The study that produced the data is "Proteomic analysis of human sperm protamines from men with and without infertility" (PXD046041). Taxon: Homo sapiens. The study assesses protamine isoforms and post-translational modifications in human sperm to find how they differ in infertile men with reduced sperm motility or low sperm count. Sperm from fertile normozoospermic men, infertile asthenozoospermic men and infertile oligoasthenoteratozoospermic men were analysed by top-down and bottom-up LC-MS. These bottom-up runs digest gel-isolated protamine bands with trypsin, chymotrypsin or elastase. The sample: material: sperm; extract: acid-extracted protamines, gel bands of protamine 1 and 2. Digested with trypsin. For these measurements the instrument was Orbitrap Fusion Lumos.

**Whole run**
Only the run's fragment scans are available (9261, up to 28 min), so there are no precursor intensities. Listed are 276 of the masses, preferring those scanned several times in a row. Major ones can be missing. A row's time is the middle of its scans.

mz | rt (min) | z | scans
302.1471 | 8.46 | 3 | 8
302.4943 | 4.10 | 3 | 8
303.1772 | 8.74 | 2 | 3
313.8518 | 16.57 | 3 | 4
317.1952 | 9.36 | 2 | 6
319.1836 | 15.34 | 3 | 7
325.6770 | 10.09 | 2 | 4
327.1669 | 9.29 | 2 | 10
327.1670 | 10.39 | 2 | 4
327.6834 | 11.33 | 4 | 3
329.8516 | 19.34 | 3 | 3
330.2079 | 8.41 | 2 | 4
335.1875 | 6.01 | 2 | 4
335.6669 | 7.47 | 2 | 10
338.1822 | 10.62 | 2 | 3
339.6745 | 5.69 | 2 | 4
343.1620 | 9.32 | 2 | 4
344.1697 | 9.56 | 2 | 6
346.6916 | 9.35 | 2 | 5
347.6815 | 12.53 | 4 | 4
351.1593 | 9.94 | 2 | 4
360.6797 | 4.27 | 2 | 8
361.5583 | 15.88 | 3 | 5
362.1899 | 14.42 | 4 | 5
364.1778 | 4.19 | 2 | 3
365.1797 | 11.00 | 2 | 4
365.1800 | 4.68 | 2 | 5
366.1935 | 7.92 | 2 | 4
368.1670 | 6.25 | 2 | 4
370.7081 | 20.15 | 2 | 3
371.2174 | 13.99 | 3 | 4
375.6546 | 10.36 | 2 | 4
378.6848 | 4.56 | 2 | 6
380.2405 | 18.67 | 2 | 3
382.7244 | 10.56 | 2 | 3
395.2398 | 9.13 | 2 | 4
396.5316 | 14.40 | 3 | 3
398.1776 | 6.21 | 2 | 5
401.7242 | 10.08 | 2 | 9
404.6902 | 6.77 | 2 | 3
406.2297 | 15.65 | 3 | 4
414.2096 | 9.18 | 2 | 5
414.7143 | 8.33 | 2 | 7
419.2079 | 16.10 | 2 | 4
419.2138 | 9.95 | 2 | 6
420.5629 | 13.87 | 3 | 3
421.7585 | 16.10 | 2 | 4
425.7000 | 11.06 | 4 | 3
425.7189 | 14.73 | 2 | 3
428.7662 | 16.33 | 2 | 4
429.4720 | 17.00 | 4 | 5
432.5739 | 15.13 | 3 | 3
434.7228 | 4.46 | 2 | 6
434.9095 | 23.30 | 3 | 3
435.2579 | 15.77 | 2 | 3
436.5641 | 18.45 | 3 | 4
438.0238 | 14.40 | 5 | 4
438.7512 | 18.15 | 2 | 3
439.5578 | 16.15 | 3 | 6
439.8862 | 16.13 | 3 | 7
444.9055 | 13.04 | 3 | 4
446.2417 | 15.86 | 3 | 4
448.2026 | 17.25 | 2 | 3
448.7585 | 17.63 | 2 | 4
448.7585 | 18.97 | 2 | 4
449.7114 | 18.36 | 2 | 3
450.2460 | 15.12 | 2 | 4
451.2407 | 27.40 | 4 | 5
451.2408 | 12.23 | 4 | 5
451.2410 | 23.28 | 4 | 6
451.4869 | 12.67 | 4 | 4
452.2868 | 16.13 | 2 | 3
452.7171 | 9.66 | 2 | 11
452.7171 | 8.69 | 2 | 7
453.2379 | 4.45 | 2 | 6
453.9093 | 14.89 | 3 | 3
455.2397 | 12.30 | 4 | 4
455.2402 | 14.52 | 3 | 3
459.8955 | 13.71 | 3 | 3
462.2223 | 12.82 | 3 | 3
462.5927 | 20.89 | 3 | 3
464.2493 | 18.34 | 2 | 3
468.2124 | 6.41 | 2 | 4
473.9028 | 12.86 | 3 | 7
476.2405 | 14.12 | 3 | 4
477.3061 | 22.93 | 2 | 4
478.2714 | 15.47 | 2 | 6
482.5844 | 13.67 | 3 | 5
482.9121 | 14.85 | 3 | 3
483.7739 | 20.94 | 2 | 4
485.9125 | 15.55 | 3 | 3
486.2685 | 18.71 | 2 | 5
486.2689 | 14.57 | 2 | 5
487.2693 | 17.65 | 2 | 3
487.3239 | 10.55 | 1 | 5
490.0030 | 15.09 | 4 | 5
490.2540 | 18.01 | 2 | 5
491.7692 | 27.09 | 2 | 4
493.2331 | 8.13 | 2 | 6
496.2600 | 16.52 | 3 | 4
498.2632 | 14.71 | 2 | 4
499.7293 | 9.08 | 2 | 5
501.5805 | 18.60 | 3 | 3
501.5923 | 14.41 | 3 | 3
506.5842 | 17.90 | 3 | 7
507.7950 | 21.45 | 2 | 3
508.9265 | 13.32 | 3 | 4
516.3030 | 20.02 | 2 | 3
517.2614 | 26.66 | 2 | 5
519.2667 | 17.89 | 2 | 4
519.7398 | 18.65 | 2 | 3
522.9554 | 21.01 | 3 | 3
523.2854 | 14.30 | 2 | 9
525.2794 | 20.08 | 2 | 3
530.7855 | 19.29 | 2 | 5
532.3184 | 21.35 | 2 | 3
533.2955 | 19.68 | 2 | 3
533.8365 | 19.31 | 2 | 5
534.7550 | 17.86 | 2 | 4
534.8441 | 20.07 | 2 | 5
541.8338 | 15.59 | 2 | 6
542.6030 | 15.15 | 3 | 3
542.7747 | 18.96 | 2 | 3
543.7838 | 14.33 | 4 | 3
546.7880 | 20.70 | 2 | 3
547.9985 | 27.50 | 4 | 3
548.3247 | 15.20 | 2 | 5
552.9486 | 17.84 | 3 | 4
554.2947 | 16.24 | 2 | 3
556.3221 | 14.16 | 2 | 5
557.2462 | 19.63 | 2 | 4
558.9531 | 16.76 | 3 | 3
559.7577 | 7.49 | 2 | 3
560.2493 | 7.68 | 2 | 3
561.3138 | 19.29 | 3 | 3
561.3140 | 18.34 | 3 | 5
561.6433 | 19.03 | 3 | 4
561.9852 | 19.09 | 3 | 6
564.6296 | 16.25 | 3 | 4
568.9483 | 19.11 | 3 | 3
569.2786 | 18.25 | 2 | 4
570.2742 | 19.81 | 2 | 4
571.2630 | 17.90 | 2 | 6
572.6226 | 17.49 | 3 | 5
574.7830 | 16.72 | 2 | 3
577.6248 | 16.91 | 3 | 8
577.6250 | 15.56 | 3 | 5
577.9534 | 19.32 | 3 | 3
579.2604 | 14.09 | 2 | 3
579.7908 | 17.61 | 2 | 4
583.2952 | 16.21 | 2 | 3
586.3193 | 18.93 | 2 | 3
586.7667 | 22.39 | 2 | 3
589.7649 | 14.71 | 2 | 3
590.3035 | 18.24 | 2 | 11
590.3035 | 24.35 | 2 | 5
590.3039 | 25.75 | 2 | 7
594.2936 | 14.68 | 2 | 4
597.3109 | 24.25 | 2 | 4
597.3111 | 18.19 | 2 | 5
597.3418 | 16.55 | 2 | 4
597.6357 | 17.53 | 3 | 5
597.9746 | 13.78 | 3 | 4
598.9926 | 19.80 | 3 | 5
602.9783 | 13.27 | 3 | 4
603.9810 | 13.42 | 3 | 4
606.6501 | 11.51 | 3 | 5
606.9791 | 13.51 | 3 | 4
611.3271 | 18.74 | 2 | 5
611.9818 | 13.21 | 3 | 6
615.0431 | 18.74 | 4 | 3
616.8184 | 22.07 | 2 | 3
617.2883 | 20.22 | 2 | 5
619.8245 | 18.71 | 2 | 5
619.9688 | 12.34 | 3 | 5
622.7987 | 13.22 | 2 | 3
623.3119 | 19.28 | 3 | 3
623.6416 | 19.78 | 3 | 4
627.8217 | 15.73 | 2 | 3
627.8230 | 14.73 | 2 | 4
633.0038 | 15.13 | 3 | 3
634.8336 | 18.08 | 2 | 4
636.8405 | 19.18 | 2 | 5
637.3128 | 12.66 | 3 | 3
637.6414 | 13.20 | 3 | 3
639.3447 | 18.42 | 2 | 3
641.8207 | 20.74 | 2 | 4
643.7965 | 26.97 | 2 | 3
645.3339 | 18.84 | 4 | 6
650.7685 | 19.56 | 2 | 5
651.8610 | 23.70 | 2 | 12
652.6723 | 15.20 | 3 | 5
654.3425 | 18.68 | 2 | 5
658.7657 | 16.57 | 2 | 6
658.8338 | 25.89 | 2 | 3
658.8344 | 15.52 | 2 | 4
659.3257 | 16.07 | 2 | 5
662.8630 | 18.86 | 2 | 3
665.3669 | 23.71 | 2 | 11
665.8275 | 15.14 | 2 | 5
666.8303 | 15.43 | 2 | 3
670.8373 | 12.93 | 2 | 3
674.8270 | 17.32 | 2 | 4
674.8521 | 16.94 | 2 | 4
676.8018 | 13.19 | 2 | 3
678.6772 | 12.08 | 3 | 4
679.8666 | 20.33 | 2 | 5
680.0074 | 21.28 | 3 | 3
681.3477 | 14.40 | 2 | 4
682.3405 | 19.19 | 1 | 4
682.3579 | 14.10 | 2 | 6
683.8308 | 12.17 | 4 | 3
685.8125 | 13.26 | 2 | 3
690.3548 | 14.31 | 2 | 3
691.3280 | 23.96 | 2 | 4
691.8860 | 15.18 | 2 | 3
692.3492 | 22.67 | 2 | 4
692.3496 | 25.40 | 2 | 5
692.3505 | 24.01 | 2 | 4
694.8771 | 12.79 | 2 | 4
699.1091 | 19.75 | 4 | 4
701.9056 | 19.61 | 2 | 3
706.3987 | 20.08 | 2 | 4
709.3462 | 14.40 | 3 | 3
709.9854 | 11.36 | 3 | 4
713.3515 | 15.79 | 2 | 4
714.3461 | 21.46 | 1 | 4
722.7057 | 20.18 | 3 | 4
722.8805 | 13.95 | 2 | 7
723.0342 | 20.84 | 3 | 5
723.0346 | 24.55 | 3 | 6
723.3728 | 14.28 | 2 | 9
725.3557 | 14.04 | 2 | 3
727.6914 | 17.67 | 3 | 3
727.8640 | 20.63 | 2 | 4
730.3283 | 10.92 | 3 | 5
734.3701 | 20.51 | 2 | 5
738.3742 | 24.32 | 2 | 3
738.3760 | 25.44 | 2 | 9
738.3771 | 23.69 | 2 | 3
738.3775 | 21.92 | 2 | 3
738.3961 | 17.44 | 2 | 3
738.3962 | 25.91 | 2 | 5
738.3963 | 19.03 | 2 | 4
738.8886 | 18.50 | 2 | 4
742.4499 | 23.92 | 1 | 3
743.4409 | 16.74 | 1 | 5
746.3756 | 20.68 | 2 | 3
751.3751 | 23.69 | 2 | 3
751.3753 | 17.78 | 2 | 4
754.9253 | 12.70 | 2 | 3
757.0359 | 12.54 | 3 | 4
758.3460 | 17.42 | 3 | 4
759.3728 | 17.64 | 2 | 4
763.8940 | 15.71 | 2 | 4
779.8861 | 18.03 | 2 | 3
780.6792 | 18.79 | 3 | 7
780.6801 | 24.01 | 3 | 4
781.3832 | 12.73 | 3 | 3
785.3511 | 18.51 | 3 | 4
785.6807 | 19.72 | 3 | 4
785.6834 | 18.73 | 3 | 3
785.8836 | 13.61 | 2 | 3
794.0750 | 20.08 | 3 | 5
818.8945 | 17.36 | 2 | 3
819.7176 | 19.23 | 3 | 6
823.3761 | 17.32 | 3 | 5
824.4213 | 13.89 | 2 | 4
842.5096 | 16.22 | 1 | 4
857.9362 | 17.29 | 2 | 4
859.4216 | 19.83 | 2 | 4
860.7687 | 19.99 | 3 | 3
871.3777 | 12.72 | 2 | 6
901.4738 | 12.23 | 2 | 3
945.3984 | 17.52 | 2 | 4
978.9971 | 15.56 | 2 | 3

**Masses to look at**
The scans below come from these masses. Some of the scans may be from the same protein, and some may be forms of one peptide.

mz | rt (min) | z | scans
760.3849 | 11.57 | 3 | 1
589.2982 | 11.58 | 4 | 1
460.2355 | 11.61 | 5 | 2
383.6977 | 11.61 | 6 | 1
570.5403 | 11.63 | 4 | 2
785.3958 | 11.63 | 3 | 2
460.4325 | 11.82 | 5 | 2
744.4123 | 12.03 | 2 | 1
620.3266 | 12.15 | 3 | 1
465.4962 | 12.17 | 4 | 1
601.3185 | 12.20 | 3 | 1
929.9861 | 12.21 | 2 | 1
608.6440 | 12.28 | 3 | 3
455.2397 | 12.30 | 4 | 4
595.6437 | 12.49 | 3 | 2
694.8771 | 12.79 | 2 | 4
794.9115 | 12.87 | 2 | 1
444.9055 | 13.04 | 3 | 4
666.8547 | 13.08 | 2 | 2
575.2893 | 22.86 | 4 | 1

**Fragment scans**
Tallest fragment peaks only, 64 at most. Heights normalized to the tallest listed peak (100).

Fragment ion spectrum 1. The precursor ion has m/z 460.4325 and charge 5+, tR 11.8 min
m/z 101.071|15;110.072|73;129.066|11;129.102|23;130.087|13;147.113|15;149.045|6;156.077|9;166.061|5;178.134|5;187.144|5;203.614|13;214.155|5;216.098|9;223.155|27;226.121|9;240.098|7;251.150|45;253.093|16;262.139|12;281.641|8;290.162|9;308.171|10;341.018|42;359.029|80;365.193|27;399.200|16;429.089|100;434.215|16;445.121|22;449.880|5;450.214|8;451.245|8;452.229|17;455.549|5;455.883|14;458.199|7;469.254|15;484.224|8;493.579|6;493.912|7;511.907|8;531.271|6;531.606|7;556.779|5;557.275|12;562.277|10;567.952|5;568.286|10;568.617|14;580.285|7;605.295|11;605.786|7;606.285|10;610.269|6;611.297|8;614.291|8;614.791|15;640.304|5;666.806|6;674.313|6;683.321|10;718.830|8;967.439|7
Marked peaks:
101.07	immonium Q
110.07	immonium H
129.10	y1-H2O
130.09	y1-NH3
147.11	y1
223.16	a2
251.15	b2
262.14	y2
281.64	b6-H2O++
290.16	b3-H2O
308.17	b3
365.19	b4
399.20	y3
434.22	b5-H2O
452.23	b5
455.55	y11+++
458.20	int(EGRD)
556.78	y9++
562.28	b6-H2O
580.29	b6
614.29	y10++
674.31	y11-NH3++
Candidate peptides:
- HLGGSQQLLHN[Deamidated]KQEGRDHDK (fair)
- HLGGSQQLLHNKQ[Deamidated]EGRDHDK (speculative)
Same sequence; the site is what is uncertain.
Protein: Semenogelin-1 (SEMG1, P04279)

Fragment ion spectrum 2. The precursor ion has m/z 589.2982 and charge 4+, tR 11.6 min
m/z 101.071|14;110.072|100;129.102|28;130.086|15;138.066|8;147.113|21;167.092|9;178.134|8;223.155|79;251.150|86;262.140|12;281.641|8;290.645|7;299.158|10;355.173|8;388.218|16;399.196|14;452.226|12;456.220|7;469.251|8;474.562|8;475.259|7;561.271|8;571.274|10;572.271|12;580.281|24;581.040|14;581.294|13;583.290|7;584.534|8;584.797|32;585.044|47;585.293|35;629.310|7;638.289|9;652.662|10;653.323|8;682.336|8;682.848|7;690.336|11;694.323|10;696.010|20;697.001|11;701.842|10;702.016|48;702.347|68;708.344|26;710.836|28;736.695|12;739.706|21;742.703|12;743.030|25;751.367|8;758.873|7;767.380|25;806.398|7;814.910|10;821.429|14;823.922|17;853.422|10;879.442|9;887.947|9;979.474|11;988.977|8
Marked peaks:
101.07	immonium Q
110.07	immonium H
129.10	y1-H2O
130.09	y1-NH3
147.11	y1
223.16	a2
251.15	b2
262.14	y2
281.64	b6-H2O++
290.65	b6++
355.17	y5-H2O++
452.23	b5
456.22	y3
580.28	b6
584.80	prec-H2O++++
585.04	prec-NH3++++
585.29	y9++
690.34	b7-H2O
701.84	y11-H2O++
702.02	y18+++
702.35	y18+++ isotope
708.34	b7
710.84	y11++
736.70	b19+++
739.71	y19+++
758.87	y12-NH3++
767.38	y12++
814.91	y13-H2O++
821.43	b8
823.92	y13++
879.44	y14-NH3++
887.95	y14++
Candidate peptides:
- HLGGSQQLLHNKQEGRDH[Carbamidomethyl]DK (tentative)
- HLGGSQQLLHNKQE[Carbamidomethyl]GRDHDK (speculative)
- HLGGSQQLLHNK[Carbamidomethyl]QEGRDHDK (speculative)
- HLGGSQQLLH[Carbamidomethyl]NKQEGRDHDK (speculative)
Same sequence; the site is what is uncertain.
Protein: Semenogelin-1 (SEMG1, P04279), if the peptide is right

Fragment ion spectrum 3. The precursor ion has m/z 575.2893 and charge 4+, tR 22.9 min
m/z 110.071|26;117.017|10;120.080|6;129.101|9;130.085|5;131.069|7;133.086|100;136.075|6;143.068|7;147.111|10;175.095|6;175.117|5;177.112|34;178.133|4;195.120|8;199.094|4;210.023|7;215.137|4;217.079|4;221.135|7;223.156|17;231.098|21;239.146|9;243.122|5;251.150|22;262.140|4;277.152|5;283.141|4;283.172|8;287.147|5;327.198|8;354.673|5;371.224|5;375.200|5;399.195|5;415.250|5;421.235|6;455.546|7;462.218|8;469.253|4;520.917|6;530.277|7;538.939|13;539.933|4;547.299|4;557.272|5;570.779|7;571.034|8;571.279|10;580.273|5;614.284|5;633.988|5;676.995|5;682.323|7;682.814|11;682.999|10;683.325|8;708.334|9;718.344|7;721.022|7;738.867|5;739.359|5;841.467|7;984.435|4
Marked peaks:
110.07	immonium H
129.10	y1-H2O
130.09	y1-NH3
147.11	y1
223.16	a2
243.12	y6+++
251.15	b2
262.14	y2
354.67	b7++
399.20	y3
455.55	y11+++
570.78	prec-H2O++++
571.03	prec-NH3++++
580.27	b6
614.28	y10++
633.99	b17+++
682.81	y11++
683.33	y18+++
708.33	b7
721.02	y19+++
739.36	y12++
984.44	y8
Candidate peptides:
- HLGGSQQLLHN[Deamidated]KQEGRDHDK (fair)
- HLGGSQQLLHNKQ[Deamidated]EGRDHDK (speculative)
Same sequence; the site is what is uncertain.
Protein: Semenogelin-1 (SEMG1, P04279)

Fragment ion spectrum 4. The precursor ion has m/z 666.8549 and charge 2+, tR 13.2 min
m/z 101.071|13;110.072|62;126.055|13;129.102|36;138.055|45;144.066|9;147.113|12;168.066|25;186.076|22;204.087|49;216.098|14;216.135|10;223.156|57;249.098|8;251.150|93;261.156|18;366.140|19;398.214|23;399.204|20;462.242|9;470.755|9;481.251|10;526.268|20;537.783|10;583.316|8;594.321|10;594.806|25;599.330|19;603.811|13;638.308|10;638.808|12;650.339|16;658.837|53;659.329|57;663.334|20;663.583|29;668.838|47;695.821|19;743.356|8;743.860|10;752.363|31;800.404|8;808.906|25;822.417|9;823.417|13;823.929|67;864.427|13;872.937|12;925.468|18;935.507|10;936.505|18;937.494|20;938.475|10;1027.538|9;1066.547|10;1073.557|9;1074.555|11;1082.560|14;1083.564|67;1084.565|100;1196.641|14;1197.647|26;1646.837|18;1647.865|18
Marked peaks:
101.07	immonium Q
110.07	immonium H
129.10	y1-H2O
147.11	y1
223.16	a2
251.15	b2
261.16	y2
398.21	y3
822.42	b8
1082.56	y10
Candidate peptides:
- HLGGSQ[Deamidated]QLLHNK (speculative)
- HLGGSQQ[Deamidated]LLHNK (speculative)
Same sequence; the site is what is uncertain.
Protein: Semenogelin-1 (SEMG1, P04279), if the peptide is right

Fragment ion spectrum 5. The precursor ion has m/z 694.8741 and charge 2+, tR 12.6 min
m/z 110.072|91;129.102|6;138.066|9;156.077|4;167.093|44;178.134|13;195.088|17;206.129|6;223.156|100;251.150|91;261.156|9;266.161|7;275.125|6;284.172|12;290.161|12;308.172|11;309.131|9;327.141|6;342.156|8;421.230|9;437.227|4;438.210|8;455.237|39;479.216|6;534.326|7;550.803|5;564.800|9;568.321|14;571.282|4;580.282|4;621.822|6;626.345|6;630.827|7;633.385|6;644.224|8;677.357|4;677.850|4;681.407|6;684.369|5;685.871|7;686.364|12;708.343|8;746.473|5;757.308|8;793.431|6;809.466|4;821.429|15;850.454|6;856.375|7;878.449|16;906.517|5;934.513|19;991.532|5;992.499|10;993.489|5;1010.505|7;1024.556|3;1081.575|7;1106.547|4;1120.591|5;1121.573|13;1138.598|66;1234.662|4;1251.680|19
Marked peaks:
110.07	immonium H
129.10	y1-H2O
223.16	a2
251.15	b2
261.16	y2
290.16	b3-H2O
308.17	b3
309.13	int(H[Carbamidomethyl]N)
437.23	y3-H2O
438.21	y3-NH3
455.24	y3
564.80	b10++
568.32	y4
580.28	b6
621.82	b11++
626.35	y11++
681.41	y5
685.87	prec-H2O++
686.36	prec-NH3++
708.34	b7
793.43	a8
809.47	y6
821.43	b8
906.52	a9
934.51	b9
1024.56	y8
1081.58	y9
1120.59	y10-H2O
1121.57	y10-NH3
1138.60	y10
1234.66	y11-NH3
1251.68	y11
Candidate peptides:
- HLGGSQQLLH[Carbamidomethyl]NK (good)
Protein: Semenogelin-1 (SEMG1, P04279)

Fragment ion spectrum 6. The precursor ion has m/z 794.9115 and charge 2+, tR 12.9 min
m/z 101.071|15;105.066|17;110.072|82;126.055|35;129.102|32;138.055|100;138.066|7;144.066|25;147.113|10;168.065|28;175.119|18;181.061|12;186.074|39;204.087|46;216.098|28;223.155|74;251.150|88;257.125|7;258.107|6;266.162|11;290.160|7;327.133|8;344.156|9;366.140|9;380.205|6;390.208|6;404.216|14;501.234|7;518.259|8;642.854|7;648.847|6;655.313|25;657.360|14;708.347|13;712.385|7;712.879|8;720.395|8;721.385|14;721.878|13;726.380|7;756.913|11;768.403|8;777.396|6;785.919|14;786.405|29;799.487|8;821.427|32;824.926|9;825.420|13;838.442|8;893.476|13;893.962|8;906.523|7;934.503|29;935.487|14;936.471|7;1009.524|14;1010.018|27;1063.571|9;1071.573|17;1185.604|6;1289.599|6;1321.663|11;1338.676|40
Against scan 5, this peptide measures about 200.07 Da heavier. Shared peaks include scan 5's b2, b7, b8 and b9. Moved by the same mass, divided by the ion's charge: scan 5's y3 to 655.31 (y5 here), y4 to 768.40 (y6 here), y6 to 1009.52 (y8 here), y10 to 1338.68 (y12 here), y11++ to 726.38 (y13++ here).
Marked peaks:
101.07	immonium Q
110.07	immonium H
216.10	int(SQ)
223.16	a2
251.15	b2
257.13	int(QQ)
258.11	y2-H2O
290.16	b3-H2O
344.16	int(SQQ)
380.21	int(HNK)
404.22	y3
501.23	y4-NH3
518.26	y4
648.85	b12-NH3++
655.31	y5
657.36	b12++
708.35	b7
712.39	b13-H2O++
712.88	b13-NH3++
721.39	b13++
726.38	y13++
768.40	y6
785.92	prec-H2O++
786.41	prec-NH3++
821.43	b8
934.50	b9
1009.52	y8
1071.57	b10
1185.60	b11
1321.66	y12-NH3
1338.68	y12
Candidate peptides:
- HLGGSQQLLHNKQE (firm)
Protein: Semenogelin-1 (SEMG1, P04279)

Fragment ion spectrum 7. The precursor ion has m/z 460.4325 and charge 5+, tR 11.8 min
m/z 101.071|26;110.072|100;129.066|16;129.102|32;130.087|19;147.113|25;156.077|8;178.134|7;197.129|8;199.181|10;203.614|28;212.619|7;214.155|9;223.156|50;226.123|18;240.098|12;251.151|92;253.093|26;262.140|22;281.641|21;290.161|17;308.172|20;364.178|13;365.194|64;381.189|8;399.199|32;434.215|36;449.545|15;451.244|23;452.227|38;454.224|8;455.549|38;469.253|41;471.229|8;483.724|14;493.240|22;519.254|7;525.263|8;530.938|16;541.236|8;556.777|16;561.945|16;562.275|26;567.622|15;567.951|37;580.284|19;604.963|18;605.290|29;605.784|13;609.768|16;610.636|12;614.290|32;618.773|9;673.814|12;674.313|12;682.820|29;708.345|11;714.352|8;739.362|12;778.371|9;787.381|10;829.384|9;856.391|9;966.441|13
Relative to scan 5, the neutral mass is about 909.39 Da heavier. Recurring here: scan 5's b2, b3, b6 and b7.
Marked peaks:
101.07	immonium Q
110.07	immonium H
129.10	y1-H2O
130.09	y1-NH3
147.11	y1
223.16	a2
251.15	b2
253.09	int(HN[Deamidated])
262.14	y2
281.64	b6-H2O++
290.16	b3-H2O
308.17	b3
364.18	y6++
365.19	b4
381.19	y3-H2O
399.20	y3
434.22	b5-H2O
452.23	b5
455.55	y11+++
471.23	int(QEGR)
483.72	y8-H2O++
493.24	y12+++
530.94	y13+++
556.78	y9++
562.28	b6-H2O
580.28	b6
605.29	y10-H2O++
614.29	y10++
673.81	y11-H2O++
674.31	y11-NH3++
682.82	y11++
708.35	b7
739.36	y12++
856.39	y7
966.44	y8-H2O
Candidate peptides:
- HLGGSQQLLHN[Deamidated]KQEGRDHDK (good)
Protein: Semenogelin-1 (SEMG1, P04279)

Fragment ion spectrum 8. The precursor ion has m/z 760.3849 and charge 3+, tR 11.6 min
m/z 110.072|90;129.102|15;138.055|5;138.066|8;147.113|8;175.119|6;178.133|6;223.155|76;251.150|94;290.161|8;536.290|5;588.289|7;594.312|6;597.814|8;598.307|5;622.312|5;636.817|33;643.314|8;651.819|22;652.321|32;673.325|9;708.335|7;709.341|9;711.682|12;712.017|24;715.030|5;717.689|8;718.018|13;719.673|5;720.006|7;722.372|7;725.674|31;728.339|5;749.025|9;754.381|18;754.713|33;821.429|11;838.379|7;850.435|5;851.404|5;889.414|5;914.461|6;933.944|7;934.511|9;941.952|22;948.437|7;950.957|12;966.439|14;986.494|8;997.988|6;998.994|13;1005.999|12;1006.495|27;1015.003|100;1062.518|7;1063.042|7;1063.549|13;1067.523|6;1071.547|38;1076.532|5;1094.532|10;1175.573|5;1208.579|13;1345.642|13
Marked peaks:
110.07	immonium H
129.10	y1-H2O
147.11	y1
223.16	a2
251.15	b2
290.16	b3-H2O
536.29	b10++
652.32	y5
673.33	y11++
708.34	b7
709.34	y6
754.38	prec-H2O+++
754.71	prec-NH3+++
821.43	b8
838.38	y7
850.44	y14++
914.46	y15++
934.51	b9
948.44	y8-H2O
966.44	y8
986.49	y17++
1006.00	y18-H2O++
1006.50	y18-NH3++
1015.00	y18++
1063.04	y19-NH3++
1063.55	y19-NH3++ isotope
1071.55	y19++
1076.53	y9-H2O
1094.53	y9
1208.58	y10
1345.64	y11
Candidate peptides:
- HLGGSQQLLHNKQEGRD[Dehydrated]HDK (tentative)
- HLGGSQQLLHNKQEGRDHD[Dehydrated]K (tentative)
Same sequence; the site is what is uncertain.
Protein: Semenogelin-1 (SEMG1, P04279)

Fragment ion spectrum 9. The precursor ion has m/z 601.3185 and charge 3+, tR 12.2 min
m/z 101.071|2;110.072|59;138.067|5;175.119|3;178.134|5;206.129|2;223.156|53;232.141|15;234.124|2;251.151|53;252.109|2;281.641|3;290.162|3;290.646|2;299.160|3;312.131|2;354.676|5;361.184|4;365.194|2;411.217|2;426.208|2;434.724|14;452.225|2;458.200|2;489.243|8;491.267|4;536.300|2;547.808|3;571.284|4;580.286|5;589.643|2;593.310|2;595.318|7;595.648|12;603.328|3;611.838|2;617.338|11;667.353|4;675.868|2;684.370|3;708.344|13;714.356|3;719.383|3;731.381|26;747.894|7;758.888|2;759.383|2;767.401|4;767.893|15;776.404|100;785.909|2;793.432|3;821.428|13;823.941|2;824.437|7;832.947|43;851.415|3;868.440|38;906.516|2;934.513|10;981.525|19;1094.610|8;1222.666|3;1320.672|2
Relative to scan 6, this peptide measures about 213.13 Da heavier. Shared peaks include scan 6's b2, b7, b8 and b9. Shifted by that mass: scan 6's y3 to 617.34 (y5 here), y4 to 731.38 (y6 here), y5 to 868.44 (y7 here), y6 to 981.53 (y8 here), y8 to 1222.67 (y10 here).
Marked peaks:
101.07	immonium Q
110.07	immonium H
175.12	y1
223.16	a2
232.14	y2
251.15	b2
252.11	int(HN)
281.64	b6-H2O++
290.16	b3-H2O
290.65	b6++
354.68	b7++
361.18	y3
365.19	b4
411.22	b8++
426.21	y7-NH3++
434.72	y7++
452.23	b5
489.24	y4
491.27	y8++
547.81	y9++
580.29	b6
593.31	b11++
595.32	prec-H2O+++
595.65	prec-NH3+++
603.33	y10-NH3++
611.84	y10++
617.34	y5
667.35	y11-NH3++
675.87	y11++
708.34	b7
714.36	y6-NH3
719.38	y12++
731.38	y6
747.89	y13++
767.40	y14-H2O++
767.89	y14-NH3++
776.40	y14++
785.91	b14++
793.43	a8
821.43	b8
823.94	y15-H2O++
824.44	y15-NH3++
832.95	y15++
851.42	y7-NH3
868.44	y7
906.52	a9
934.51	b9
981.53	y8
1094.61	y9
1222.67	y10
Candidate peptides:
- HLGGSQQLLHNKQEGR (firm)
Protein: Semenogelin-1 (SEMG1, P04279)

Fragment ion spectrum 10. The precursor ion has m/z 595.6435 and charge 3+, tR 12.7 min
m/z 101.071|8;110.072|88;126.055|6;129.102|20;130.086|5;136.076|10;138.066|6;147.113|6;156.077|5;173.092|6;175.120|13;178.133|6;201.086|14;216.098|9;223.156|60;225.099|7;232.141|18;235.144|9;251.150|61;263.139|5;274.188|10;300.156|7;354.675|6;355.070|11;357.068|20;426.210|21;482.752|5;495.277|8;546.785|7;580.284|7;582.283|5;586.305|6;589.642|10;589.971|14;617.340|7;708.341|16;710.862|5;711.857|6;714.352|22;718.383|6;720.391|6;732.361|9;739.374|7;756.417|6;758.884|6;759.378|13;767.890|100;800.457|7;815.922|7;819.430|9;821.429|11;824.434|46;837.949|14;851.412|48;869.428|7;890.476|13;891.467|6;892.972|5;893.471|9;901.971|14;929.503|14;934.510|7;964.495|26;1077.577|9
Compared with scan 9, the neutral mass is about 17.02 Da lighter. Shared peaks include that scan's b6, b7, b7++, b8, b9, y1, y2 and y5. Moved by the same mass, divided by the ion's charge: that scan's y6 to 714.35, y7 to 851.41, y7++ to 426.21, y8 to 964.50, y8++ to 482.75.
Marked peaks:
101.07	immonium Q
110.07	immonium H
175.12	y1
216.10	int(SQ)
223.16	a2
232.14	y2
251.15	b2
354.68	b7++
426.21	y7++
482.75	y8++
580.28	b6
589.64	prec-H2O+++
589.97	prec-NH3+++
617.34	y5
708.34	b7
710.86	y12++
714.35	y6
739.37	y13++
758.88	y14-H2O++
759.38	y14-NH3++
767.89	y14++
815.92	y15-NH3++
821.43	b8
824.43	y15++
851.41	y7
934.51	b9
964.50	y8
1077.58	y9
Candidate peptides:
- HLGGSQQLLHN[Ammonia-loss]KQEGR (fair)
Protein: Semenogelin-1 (SEMG1, P04279), if the peptide is right

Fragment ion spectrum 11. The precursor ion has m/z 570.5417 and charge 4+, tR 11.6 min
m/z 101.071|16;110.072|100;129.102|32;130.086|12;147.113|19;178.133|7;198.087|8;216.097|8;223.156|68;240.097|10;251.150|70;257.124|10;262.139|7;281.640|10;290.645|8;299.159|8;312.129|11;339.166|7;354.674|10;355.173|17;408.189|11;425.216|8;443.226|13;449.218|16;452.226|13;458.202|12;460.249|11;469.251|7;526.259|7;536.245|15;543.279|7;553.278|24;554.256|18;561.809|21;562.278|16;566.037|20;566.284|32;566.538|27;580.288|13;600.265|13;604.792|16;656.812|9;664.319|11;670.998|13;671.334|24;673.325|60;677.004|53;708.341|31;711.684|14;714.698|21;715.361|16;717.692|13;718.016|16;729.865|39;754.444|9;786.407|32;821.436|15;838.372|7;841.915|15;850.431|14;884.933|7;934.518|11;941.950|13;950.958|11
Against scan 7, this peptide measures about 18.99 Da lighter. Recurring here: scan 7's b2, b5, b6, b7, y1 and y2. Moved by the same mass, divided by the ion's charge: that scan's y10++ to 604.79, y11++ to 673.33, y11+++ to 449.22, y12++ to 729.87.
Marked peaks:
101.07	immonium Q
110.07	immonium H
129.10	y1-H2O
130.09	y1-NH3
147.11	y1
198.09	int(SQ-H2O)
216.10	int(SQ)
223.16	a2
240.10	y4-NH3++
251.15	b2
257.12	int(QQ)
262.14	y2
281.64	b6-H2O++
290.65	b6++
354.67	b7++
355.17	y6++
443.23	int(KQEG)
449.22	y11+++
452.23	b5
543.28	b15+++
562.28	b6-H2O
566.04	prec-H2O++++
566.28	prec-NH3++++
566.54	prec-NH3++++ isotope
580.29	b6
604.79	y10++
664.32	y11-H2O++
673.33	y11++
677.00	y18+++
708.34	b7
711.68	b19+++
714.70	y19+++
729.87	y12++
786.41	y13++
821.44	b8
838.37	y7
841.92	y14-NH3++
850.43	y14++
934.52	b9
Candidate peptides:
- HLGGSQQLLHNKQEGRD[Dehydrated]HDK (fair)
- HLGGSQQLLHNKQEGRDHD[Dehydrated]K (speculative)
Same sequence; the site is what is uncertain.
Protein: Semenogelin-1 (SEMG1, P04279), if the peptide is right

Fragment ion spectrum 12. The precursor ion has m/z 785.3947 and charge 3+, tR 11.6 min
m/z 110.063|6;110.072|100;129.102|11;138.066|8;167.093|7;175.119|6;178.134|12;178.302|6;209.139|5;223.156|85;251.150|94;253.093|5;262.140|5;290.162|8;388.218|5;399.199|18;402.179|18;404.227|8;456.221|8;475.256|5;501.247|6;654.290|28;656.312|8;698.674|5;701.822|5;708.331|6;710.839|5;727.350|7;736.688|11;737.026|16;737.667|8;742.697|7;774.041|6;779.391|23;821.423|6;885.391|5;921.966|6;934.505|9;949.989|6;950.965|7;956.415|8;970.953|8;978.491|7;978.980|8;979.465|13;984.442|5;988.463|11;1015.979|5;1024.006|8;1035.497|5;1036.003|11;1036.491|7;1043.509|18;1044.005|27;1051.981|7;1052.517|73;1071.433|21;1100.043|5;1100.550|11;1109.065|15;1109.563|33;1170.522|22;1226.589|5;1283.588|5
Against scan 7, the neutral mass is about 56.04 Da heavier. Recurring here: that scan's b2, y2 and y3. Shifted by that mass, divided by the ion's charge: that scan's y11++ to 710.84.
Marked peaks:
110.07	immonium H
129.10	y1-H2O
223.16	a2
251.15	b2
253.09	int(DH)
262.14	y2
290.16	b3-H2O
399.20	y3
701.82	y11-H2O++
710.84	y11++
727.35	y6
779.39	prec-H2O+++
821.42	b8
934.51	b9
978.49	b17++
984.44	y8
1024.01	y17++
1043.51	y18-H2O++
1044.01	y18-NH3++
1052.52	y18++
1100.04	y19-H2O++
1100.55	y19-NH3++
1109.07	y19++
1109.56	y19++ isotope
1226.59	y10
Candidate peptides:
- HLGGSQQLLH[Carbamidomethyl]NKQEGRDHDK (fair)
- HLGGSQQLLHNK[Carbamidomethyl]QEGRDHDK (speculative)
Same sequence; the site is what is uncertain.
Protein: Semenogelin-1 (SEMG1, P04279), if the peptide is right

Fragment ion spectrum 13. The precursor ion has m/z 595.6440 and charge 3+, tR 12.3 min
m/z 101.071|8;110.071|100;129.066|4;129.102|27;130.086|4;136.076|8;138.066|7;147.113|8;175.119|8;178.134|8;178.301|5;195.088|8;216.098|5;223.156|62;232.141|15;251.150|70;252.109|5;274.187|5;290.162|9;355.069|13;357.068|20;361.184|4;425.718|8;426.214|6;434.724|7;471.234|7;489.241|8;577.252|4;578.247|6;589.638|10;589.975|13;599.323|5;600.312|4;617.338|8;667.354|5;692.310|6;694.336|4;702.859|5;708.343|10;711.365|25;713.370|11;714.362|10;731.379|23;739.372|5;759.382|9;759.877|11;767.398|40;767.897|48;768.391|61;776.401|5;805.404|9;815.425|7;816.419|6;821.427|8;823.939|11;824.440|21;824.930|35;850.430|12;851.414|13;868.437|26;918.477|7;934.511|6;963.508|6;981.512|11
Marked peaks: none made
Candidate peptides: no peptide assigned

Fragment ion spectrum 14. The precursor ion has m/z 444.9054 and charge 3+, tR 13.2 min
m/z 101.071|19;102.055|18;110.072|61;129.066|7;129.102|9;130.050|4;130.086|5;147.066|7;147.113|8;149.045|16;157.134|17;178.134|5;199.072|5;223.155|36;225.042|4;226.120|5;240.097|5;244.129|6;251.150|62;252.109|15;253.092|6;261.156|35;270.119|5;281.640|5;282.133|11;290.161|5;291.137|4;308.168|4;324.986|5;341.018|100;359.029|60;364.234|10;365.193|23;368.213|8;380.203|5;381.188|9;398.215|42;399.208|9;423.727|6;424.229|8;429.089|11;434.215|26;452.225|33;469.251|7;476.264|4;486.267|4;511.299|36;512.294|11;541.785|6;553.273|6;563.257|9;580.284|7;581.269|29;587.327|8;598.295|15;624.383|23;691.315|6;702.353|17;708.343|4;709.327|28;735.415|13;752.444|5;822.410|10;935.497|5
Relative to scan 7, the neutral mass is about 965.43 Da lighter. Recurring here: scan 7's b2, b4, b5 and y1.
Marked peaks:
101.07	immonium Q
110.07	immonium H
129.10	y1-H2O
130.09	y1-NH3
147.11	y1
223.16	a2
244.13	y2-NH3
251.15	b2
252.11	int(HN)
261.16	y2
282.13	b6-H2O++
290.16	b3-H2O
291.14	b6++
364.23	int(LLH)
365.19	b4
368.21	y6-NH3++
380.20	y3-H2O
381.19	y3-NH3
398.22	y3
424.23	a5
434.22	b5-H2O
452.23	b5
511.30	y4
541.79	y10++
553.27	a6
563.26	b6-H2O
581.27	b6
624.38	y5
691.32	b7-H2O
709.33	b7
735.42	y6-NH3
752.44	y6
822.41	b8
935.50	b9
Candidate peptides:
- HLGGSQ[Deamidated]QLLHNK (firm)
Protein: Semenogelin-1 (SEMG1, P04279)

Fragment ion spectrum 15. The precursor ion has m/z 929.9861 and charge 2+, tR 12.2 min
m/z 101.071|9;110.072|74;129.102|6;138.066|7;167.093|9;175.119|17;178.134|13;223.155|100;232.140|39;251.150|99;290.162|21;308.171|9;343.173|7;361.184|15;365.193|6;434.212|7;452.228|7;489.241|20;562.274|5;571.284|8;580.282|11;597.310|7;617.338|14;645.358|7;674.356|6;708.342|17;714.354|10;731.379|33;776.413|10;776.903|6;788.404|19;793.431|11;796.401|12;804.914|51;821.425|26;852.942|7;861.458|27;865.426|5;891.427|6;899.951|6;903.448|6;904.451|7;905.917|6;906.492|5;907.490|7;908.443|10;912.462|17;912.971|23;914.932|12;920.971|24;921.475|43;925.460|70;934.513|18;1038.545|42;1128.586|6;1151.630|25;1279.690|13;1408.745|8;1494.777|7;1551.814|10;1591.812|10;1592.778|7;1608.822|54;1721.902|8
Against scan 9, the neutral mass is about 57.02 Da heavier. The peaks in common include that scan's b8, b9, y1, y2, y3, y4, y5 and y6. Moved by the same mass, divided by the ion's charge: scan 9's y7 to 925.46, y8 to 1038.55, y9 to 1151.63, y10 to 1279.69, y14++ to 804.91.
Marked peaks:
101.07	immonium Q
110.07	immonium H
175.12	y1
223.16	a2
232.14	y2
251.15	b2
290.16	b3-H2O
308.17	b3
343.17	y3-H2O
361.18	y3
365.19	b4
434.21	b5-H2O
452.23	b5
489.24	y4
562.27	b6-H2O
580.28	b6
617.34	y5
708.34	b7
714.35	y6-NH3
731.38	y6
793.43	a8
796.40	y14-NH3++
804.91	y14++
821.43	b8
852.94	y15-NH3++
861.46	y15++
908.44	y7-NH3
920.97	prec-H2O++
921.48	prec-NH3++
925.46	y7
934.51	b9
1038.55	y8
1128.59	b10
1151.63	y9
1279.69	y10
1494.78	y12
1551.81	y13
1608.82	y14
1721.90	y15
Candidate peptides:
- HLGGSQQLLH[Carbamidomethyl]NKQEGR (fair)
Protein: Semenogelin-1 (SEMG1, P04279), if the peptide is right

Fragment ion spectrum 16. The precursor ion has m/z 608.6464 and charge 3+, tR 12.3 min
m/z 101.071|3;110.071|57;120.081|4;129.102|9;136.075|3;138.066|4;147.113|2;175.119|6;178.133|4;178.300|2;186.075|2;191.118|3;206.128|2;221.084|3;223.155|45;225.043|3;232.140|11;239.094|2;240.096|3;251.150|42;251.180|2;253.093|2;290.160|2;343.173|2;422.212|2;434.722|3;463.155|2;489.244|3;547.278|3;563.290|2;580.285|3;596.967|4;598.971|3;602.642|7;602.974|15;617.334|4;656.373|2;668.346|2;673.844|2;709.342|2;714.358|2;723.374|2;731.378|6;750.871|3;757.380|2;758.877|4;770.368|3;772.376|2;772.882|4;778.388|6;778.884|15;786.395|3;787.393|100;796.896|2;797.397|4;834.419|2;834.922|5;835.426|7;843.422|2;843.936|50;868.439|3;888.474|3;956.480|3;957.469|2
Marked peaks: none made
Candidate peptides: no confident match

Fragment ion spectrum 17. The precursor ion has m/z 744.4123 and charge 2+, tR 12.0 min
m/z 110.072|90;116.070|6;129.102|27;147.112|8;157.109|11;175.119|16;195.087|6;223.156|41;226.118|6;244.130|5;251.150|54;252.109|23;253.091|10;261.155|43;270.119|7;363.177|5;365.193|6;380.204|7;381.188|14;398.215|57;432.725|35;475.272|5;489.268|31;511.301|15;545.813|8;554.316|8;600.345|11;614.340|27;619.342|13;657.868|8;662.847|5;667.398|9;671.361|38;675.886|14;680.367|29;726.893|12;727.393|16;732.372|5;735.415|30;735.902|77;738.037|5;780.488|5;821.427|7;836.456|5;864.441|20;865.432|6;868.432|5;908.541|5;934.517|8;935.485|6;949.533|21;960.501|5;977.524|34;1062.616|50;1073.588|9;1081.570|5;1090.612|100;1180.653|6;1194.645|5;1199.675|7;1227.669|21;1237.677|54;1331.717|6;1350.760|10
Relative to scan 5, this peptide measures about 99.08 Da heavier. The peaks in common include that scan's y2. Shifted by that mass, divided by the ion's charge: scan 5's b10++ to 614.34 (b11++ here), b11++ to 671.36 (b12++ here).
Marked peaks:
110.07	immonium H
129.10	y1-H2O
147.11	y1
223.16	int(HL-CO)
244.13	y2-NH3
251.15	int(HL)
252.11	int(HN)
261.16	y2
365.19	int(LHN)
380.20	y3-H2O
381.19	y3-NH3
398.22	y3
432.73	b8++
489.27	b9++
511.30	y4
545.81	b10++
614.34	b11++
662.85	b12-NH3++
671.36	b12++
735.42	prec-H2O++
735.90	prec-NH3++
864.44	b8
949.53	a9
960.50	b9-NH3
977.52	b9
1062.62	a10
1073.59	b10-NH3
1081.57	y10
1090.61	b10
1194.65	y11
1199.68	a11
1227.67	b11
1331.72	y12
Candidate peptides:
- RHLGGSQQLLHNK (firm)
Protein: Semenogelin-1 (SEMG1, P04279)

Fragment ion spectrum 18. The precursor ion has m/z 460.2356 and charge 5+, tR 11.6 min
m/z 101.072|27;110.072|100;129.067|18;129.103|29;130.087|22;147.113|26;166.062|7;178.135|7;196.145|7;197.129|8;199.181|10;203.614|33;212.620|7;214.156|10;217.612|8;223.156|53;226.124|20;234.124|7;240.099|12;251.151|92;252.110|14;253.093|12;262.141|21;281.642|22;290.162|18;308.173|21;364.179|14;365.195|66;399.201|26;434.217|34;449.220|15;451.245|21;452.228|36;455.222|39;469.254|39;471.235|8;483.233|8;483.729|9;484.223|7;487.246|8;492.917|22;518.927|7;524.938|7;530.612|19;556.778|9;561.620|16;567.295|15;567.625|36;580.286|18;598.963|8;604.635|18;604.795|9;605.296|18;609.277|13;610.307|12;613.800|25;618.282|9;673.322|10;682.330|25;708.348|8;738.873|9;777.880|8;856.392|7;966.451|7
Compared with scan 7, the neutral mass is about 0.98 Da lighter. Shared peaks include scan 7's b6, b7, y1, y2, y3, y6++, y7 and y9++. Moved by the same mass, divided by the ion's charge: scan 7's y10++ to 613.80, y11++ to 682.33, y11+++ to 455.22, y12++ to 738.87, y12+++ to 492.92.
Marked peaks:
101.07	immonium Q
110.07	immonium H
129.10	y1-H2O
130.09	y1-NH3
147.11	y1
217.61	b5-H2O++
223.16	a2
251.15	b2
252.11	int(HN)
253.09	int(DH)
262.14	y2
281.64	b6-H2O++
290.16	b3-H2O
308.17	b3
364.18	y6++
365.20	b4
399.20	y3
434.22	b5-H2O
452.23	b5
455.22	y11+++
471.24	int(QEGR)
483.73	y8-H2O++
484.22	y8-NH3++
492.92	y12+++
530.61	y13+++
556.78	y9++
580.29	b6
604.80	y10-H2O++
613.80	y10++
673.32	y11-H2O++
682.33	y11++
708.35	b7
738.87	y12++
856.39	y7
966.45	y8-H2O
Candidate peptides:
- HLGGSQQLLHNKQEGRDHDK (firm)
Protein: Semenogelin-1 (SEMG1, P04279)

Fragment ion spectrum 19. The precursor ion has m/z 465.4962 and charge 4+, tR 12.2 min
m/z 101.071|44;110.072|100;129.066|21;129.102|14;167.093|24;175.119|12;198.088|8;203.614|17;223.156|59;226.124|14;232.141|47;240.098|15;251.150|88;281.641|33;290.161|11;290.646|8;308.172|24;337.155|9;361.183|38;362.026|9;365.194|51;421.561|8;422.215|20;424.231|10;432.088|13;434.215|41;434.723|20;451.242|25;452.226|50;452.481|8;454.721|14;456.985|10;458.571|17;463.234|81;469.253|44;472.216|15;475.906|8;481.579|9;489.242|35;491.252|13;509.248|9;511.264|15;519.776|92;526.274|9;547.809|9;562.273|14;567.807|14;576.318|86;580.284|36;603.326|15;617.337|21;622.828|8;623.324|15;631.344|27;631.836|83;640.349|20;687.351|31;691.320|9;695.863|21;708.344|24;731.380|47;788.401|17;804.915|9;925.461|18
Compared with scan 9, this peptide measures about 57.02 Da heavier. The peaks in common include scan 9's b6++, b7, y1, y2, y3, y4, y5 and y6. Shifted by that mass, divided by the ion's charge: that scan's y7 to 925.46, y7++ to 463.23, y8++ to 519.78, y9++ to 576.32, y10++ to 640.35.
Marked peaks:
101.07	immonium Q
110.07	immonium H
175.12	y1
223.16	a2
232.14	y2
251.15	b2
281.64	b6-H2O++
290.16	b3-H2O
290.65	b6++
308.17	b3
361.18	y3
365.19	b4
422.22	int(LH[Carbamidomethyl]N)
424.23	a5
434.22	b5-H2O
452.23	b5
454.72	y7-NH3++
463.23	y7++
472.22	y4-NH3
489.24	y4
511.26	y8-NH3++
519.78	y8++
562.27	b6-H2O
567.81	y9-NH3++
576.32	y9++
580.28	b6
617.34	y5
631.34	y10-H2O++
631.84	y10-NH3++
640.35	y10++
691.32	b7-NH3
695.86	y11-NH3++
708.34	b7
731.38	y6
804.92	y14++
925.46	y7
Candidate peptides:
- HLGGSQQLLH[Carbamidomethyl]NKQEGR (fair)
Protein: Semenogelin-1 (SEMG1, P04279), if the peptide is right

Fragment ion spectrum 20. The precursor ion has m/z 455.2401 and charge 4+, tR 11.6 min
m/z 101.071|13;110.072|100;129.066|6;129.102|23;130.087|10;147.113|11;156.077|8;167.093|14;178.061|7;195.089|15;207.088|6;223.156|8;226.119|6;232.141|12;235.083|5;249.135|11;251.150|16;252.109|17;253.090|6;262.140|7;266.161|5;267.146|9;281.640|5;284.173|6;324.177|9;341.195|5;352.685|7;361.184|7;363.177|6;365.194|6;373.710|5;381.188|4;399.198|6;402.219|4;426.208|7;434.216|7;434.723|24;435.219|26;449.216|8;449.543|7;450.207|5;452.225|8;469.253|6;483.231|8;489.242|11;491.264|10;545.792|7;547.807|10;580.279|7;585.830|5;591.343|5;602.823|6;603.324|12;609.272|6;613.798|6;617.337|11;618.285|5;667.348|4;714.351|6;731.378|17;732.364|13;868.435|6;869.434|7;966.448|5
Marked peaks: none made
Candidate peptides: no peptide assigned

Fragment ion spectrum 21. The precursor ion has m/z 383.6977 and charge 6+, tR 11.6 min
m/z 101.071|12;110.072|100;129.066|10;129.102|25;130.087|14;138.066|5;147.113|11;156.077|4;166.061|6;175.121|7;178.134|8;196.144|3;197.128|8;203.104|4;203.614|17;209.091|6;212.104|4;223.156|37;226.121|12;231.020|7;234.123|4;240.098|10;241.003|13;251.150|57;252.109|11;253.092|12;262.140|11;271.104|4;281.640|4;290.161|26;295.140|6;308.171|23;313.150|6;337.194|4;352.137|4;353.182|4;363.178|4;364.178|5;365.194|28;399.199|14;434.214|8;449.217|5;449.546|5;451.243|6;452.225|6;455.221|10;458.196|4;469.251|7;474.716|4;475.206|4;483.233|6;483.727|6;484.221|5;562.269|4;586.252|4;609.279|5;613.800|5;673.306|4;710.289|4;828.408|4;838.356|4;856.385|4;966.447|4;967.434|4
The same neutral mass as scan 18, in a different charge state and at about the same time. Recurring here: that scan's b5, y1, y2, y3, y6++, y7, y10++ and y11+++.
Marked peaks:
101.07	immonium Q
110.07	immonium H
129.10	y1-H2O
130.09	y1-NH3
147.11	y1
223.16	a2
251.15	b2
252.11	int(HN)
253.09	int(DH)
262.14	y2
281.64	b6-H2O++
290.16	b3-H2O
308.17	b3
364.18	y6++
365.19	b4
399.20	y3
434.21	b5-H2O
452.23	b5
455.22	y11+++
458.20	int(EGRD)
483.73	y8-H2O++
562.27	b6-H2O
613.80	y10++
856.39	y7
966.45	y8-H2O
Candidate peptides:
- HLGGSQQLLHNKQEGRDHDK (firm)
Protein: Semenogelin-1 (SEMG1, P04279)

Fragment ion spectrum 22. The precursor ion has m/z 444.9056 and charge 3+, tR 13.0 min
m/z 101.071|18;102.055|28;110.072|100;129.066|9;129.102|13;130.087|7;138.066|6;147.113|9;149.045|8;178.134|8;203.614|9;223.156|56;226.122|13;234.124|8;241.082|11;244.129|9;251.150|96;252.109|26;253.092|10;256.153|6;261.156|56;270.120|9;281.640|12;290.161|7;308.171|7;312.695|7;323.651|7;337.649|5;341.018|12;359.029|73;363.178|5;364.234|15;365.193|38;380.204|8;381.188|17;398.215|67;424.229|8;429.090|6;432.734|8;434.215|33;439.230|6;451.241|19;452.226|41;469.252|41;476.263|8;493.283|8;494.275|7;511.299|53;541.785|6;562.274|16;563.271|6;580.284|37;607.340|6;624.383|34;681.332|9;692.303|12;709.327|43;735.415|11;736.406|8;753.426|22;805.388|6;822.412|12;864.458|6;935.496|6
Same precursor as scan 14 and at about the same time. A modification may sit on another residue here, which would move the fragments between the two sites. Shared peaks include scan 14's b8, b9, y1, y2, y3, y4, y5 and y10++.
Marked peaks:
101.07	immonium Q
110.07	immonium H
129.10	y1-H2O
130.09	y1-NH3
147.11	y1
223.16	a2
244.13	y2-NH3
251.15	b2
252.11	int(HN)
256.15	y4++
261.16	y2
281.64	b6-H2O++
290.16	b3-H2O
308.17	b3
312.70	y5++
364.23	int(LLH)
365.19	b4
380.20	y3-H2O
381.19	y3-NH3
398.22	y3
424.23	a5
432.73	y7-NH3++
434.22	b5-H2O
439.23	prec-NH3+++
452.23	b5
494.28	y4-NH3
511.30	y4
541.79	y10++
562.27	b6-H2O
580.28	b6
624.38	y5
681.33	a7
692.30	b7-NH3
709.33	b7
736.41	y6-NH3
753.43	y6
805.39	b8-NH3
822.41	b8
864.46	y7-NH3
935.50	b9
Candidate peptides:
- HLGGSQQ[Deamidated]LLHNK (firm)
Protein: Semenogelin-1 (SEMG1, P04279)

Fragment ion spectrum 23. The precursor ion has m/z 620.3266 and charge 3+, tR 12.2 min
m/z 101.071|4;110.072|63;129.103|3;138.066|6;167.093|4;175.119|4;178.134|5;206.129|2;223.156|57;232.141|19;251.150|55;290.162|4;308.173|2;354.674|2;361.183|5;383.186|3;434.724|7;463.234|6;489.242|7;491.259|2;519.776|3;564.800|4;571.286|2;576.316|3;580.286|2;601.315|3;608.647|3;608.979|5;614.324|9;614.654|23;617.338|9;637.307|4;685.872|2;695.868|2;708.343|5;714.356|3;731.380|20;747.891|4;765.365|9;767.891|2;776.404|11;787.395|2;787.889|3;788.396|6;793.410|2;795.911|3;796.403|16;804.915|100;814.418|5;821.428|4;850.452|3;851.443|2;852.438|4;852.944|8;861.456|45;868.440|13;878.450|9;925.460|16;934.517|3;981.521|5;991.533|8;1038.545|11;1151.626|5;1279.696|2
Relative to scan 9, the neutral mass is about 57.02 Da heavier. The peaks in common include that scan's b8, b9, y1, y2, y3, y4, y5 and y6. Moved by the same mass, divided by the ion's charge: scan 9's b14++ to 814.42, y7 to 925.46, y7++ to 463.23, y8 to 1038.55, y8++ to 519.78.
Marked peaks:
101.07	immonium Q
110.07	immonium H
175.12	y1
223.16	a2
232.14	y2
251.15	b2
290.16	b3-H2O
308.17	b3
354.67	b7++
361.18	y3
463.23	y7++
489.24	y4
519.78	y8++
564.80	b10++
576.32	y9++
580.29	b6
614.32	prec-H2O+++
614.65	prec-NH3+++
617.34	y5
685.87	b12++
695.87	y11-NH3++
708.34	b7
714.36	y6-NH3
731.38	y6
747.89	y12++
767.89	y13-NH3++
776.40	y13++
795.91	y14-H2O++
796.40	y14-NH3++
804.92	y14++
814.42	b14++
821.43	b8
852.94	y15-NH3++
861.46	y15++
925.46	y7
934.52	b9
1038.55	y8
1151.63	y9
1279.70	y10
Candidate peptides:
- HLGGSQQLLH[Carbamidomethyl]NKQEGR (fair)
Protein: Semenogelin-1 (SEMG1, P04279), if the peptide is right

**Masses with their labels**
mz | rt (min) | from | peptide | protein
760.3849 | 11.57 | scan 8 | HLGGSQQLLHNKQEGRD[Dehydrated]HDK (site uncertain) | SEMG1
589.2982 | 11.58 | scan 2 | HLGGSQQLLHNKQEGRDH[Carbamidomethyl]DK (only a guess) | SEMG1, if the peptide is right
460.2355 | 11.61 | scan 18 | HLGGSQQLLHNKQEGRDHDK | SEMG1
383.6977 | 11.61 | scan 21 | HLGGSQQLLHNKQEGRDHDK | SEMG1
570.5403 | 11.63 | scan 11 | HLGGSQQLLHNKQEGRD[Dehydrated]HDK (uncertain) | SEMG1, if the peptide is right
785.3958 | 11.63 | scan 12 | HLGGSQQLLH[Carbamidomethyl]NKQEGRDHDK (uncertain) | SEMG1, if the peptide is right
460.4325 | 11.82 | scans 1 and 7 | HLGGSQQLLHN[Deamidated]KQEGRDHDK | SEMG1
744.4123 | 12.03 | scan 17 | RHLGGSQQLLHNK | SEMG1
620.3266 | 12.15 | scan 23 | HLGGSQQLLH[Carbamidomethyl]NKQEGR (uncertain) | SEMG1, if the peptide is right
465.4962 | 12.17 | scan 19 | HLGGSQQLLH[Carbamidomethyl]NKQEGR (uncertain) | SEMG1, if the peptide is right
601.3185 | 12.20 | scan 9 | HLGGSQQLLHNKQEGR | SEMG1
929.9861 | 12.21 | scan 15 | HLGGSQQLLH[Carbamidomethyl]NKQEGR (uncertain) | SEMG1, if the peptide is right
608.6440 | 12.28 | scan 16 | no label | -
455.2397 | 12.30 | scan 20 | no label | -
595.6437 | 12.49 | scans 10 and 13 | HLGGSQQLLHN[Ammonia-loss]KQEGR (uncertain) | SEMG1, if the peptide is right
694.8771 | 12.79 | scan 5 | HLGGSQQLLH[Carbamidomethyl]NK | SEMG1
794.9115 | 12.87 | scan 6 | HLGGSQQLLHNKQE | SEMG1
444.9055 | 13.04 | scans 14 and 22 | HLGGSQQ[Deamidated]LLHNK | SEMG1
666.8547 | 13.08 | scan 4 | HLGGSQ[Deamidated]QLLHNK (only a guess) | SEMG1, if the peptide is right
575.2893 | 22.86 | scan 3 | HLGGSQQLLHN[Deamidated]KQEGRDHDK (site uncertain) | SEMG1

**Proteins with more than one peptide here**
- Scans 1, 3, 5, 6, 7, 8, 9, 14, 17, 18, 21 and 22: 5 peptides of Semenogelin-1 (SEMG1, P04279). These scans cover residues 98-118 of its 462 residues. Scans 2, 4, 10, 11, 12, 15, 19 and 23 may belong here too.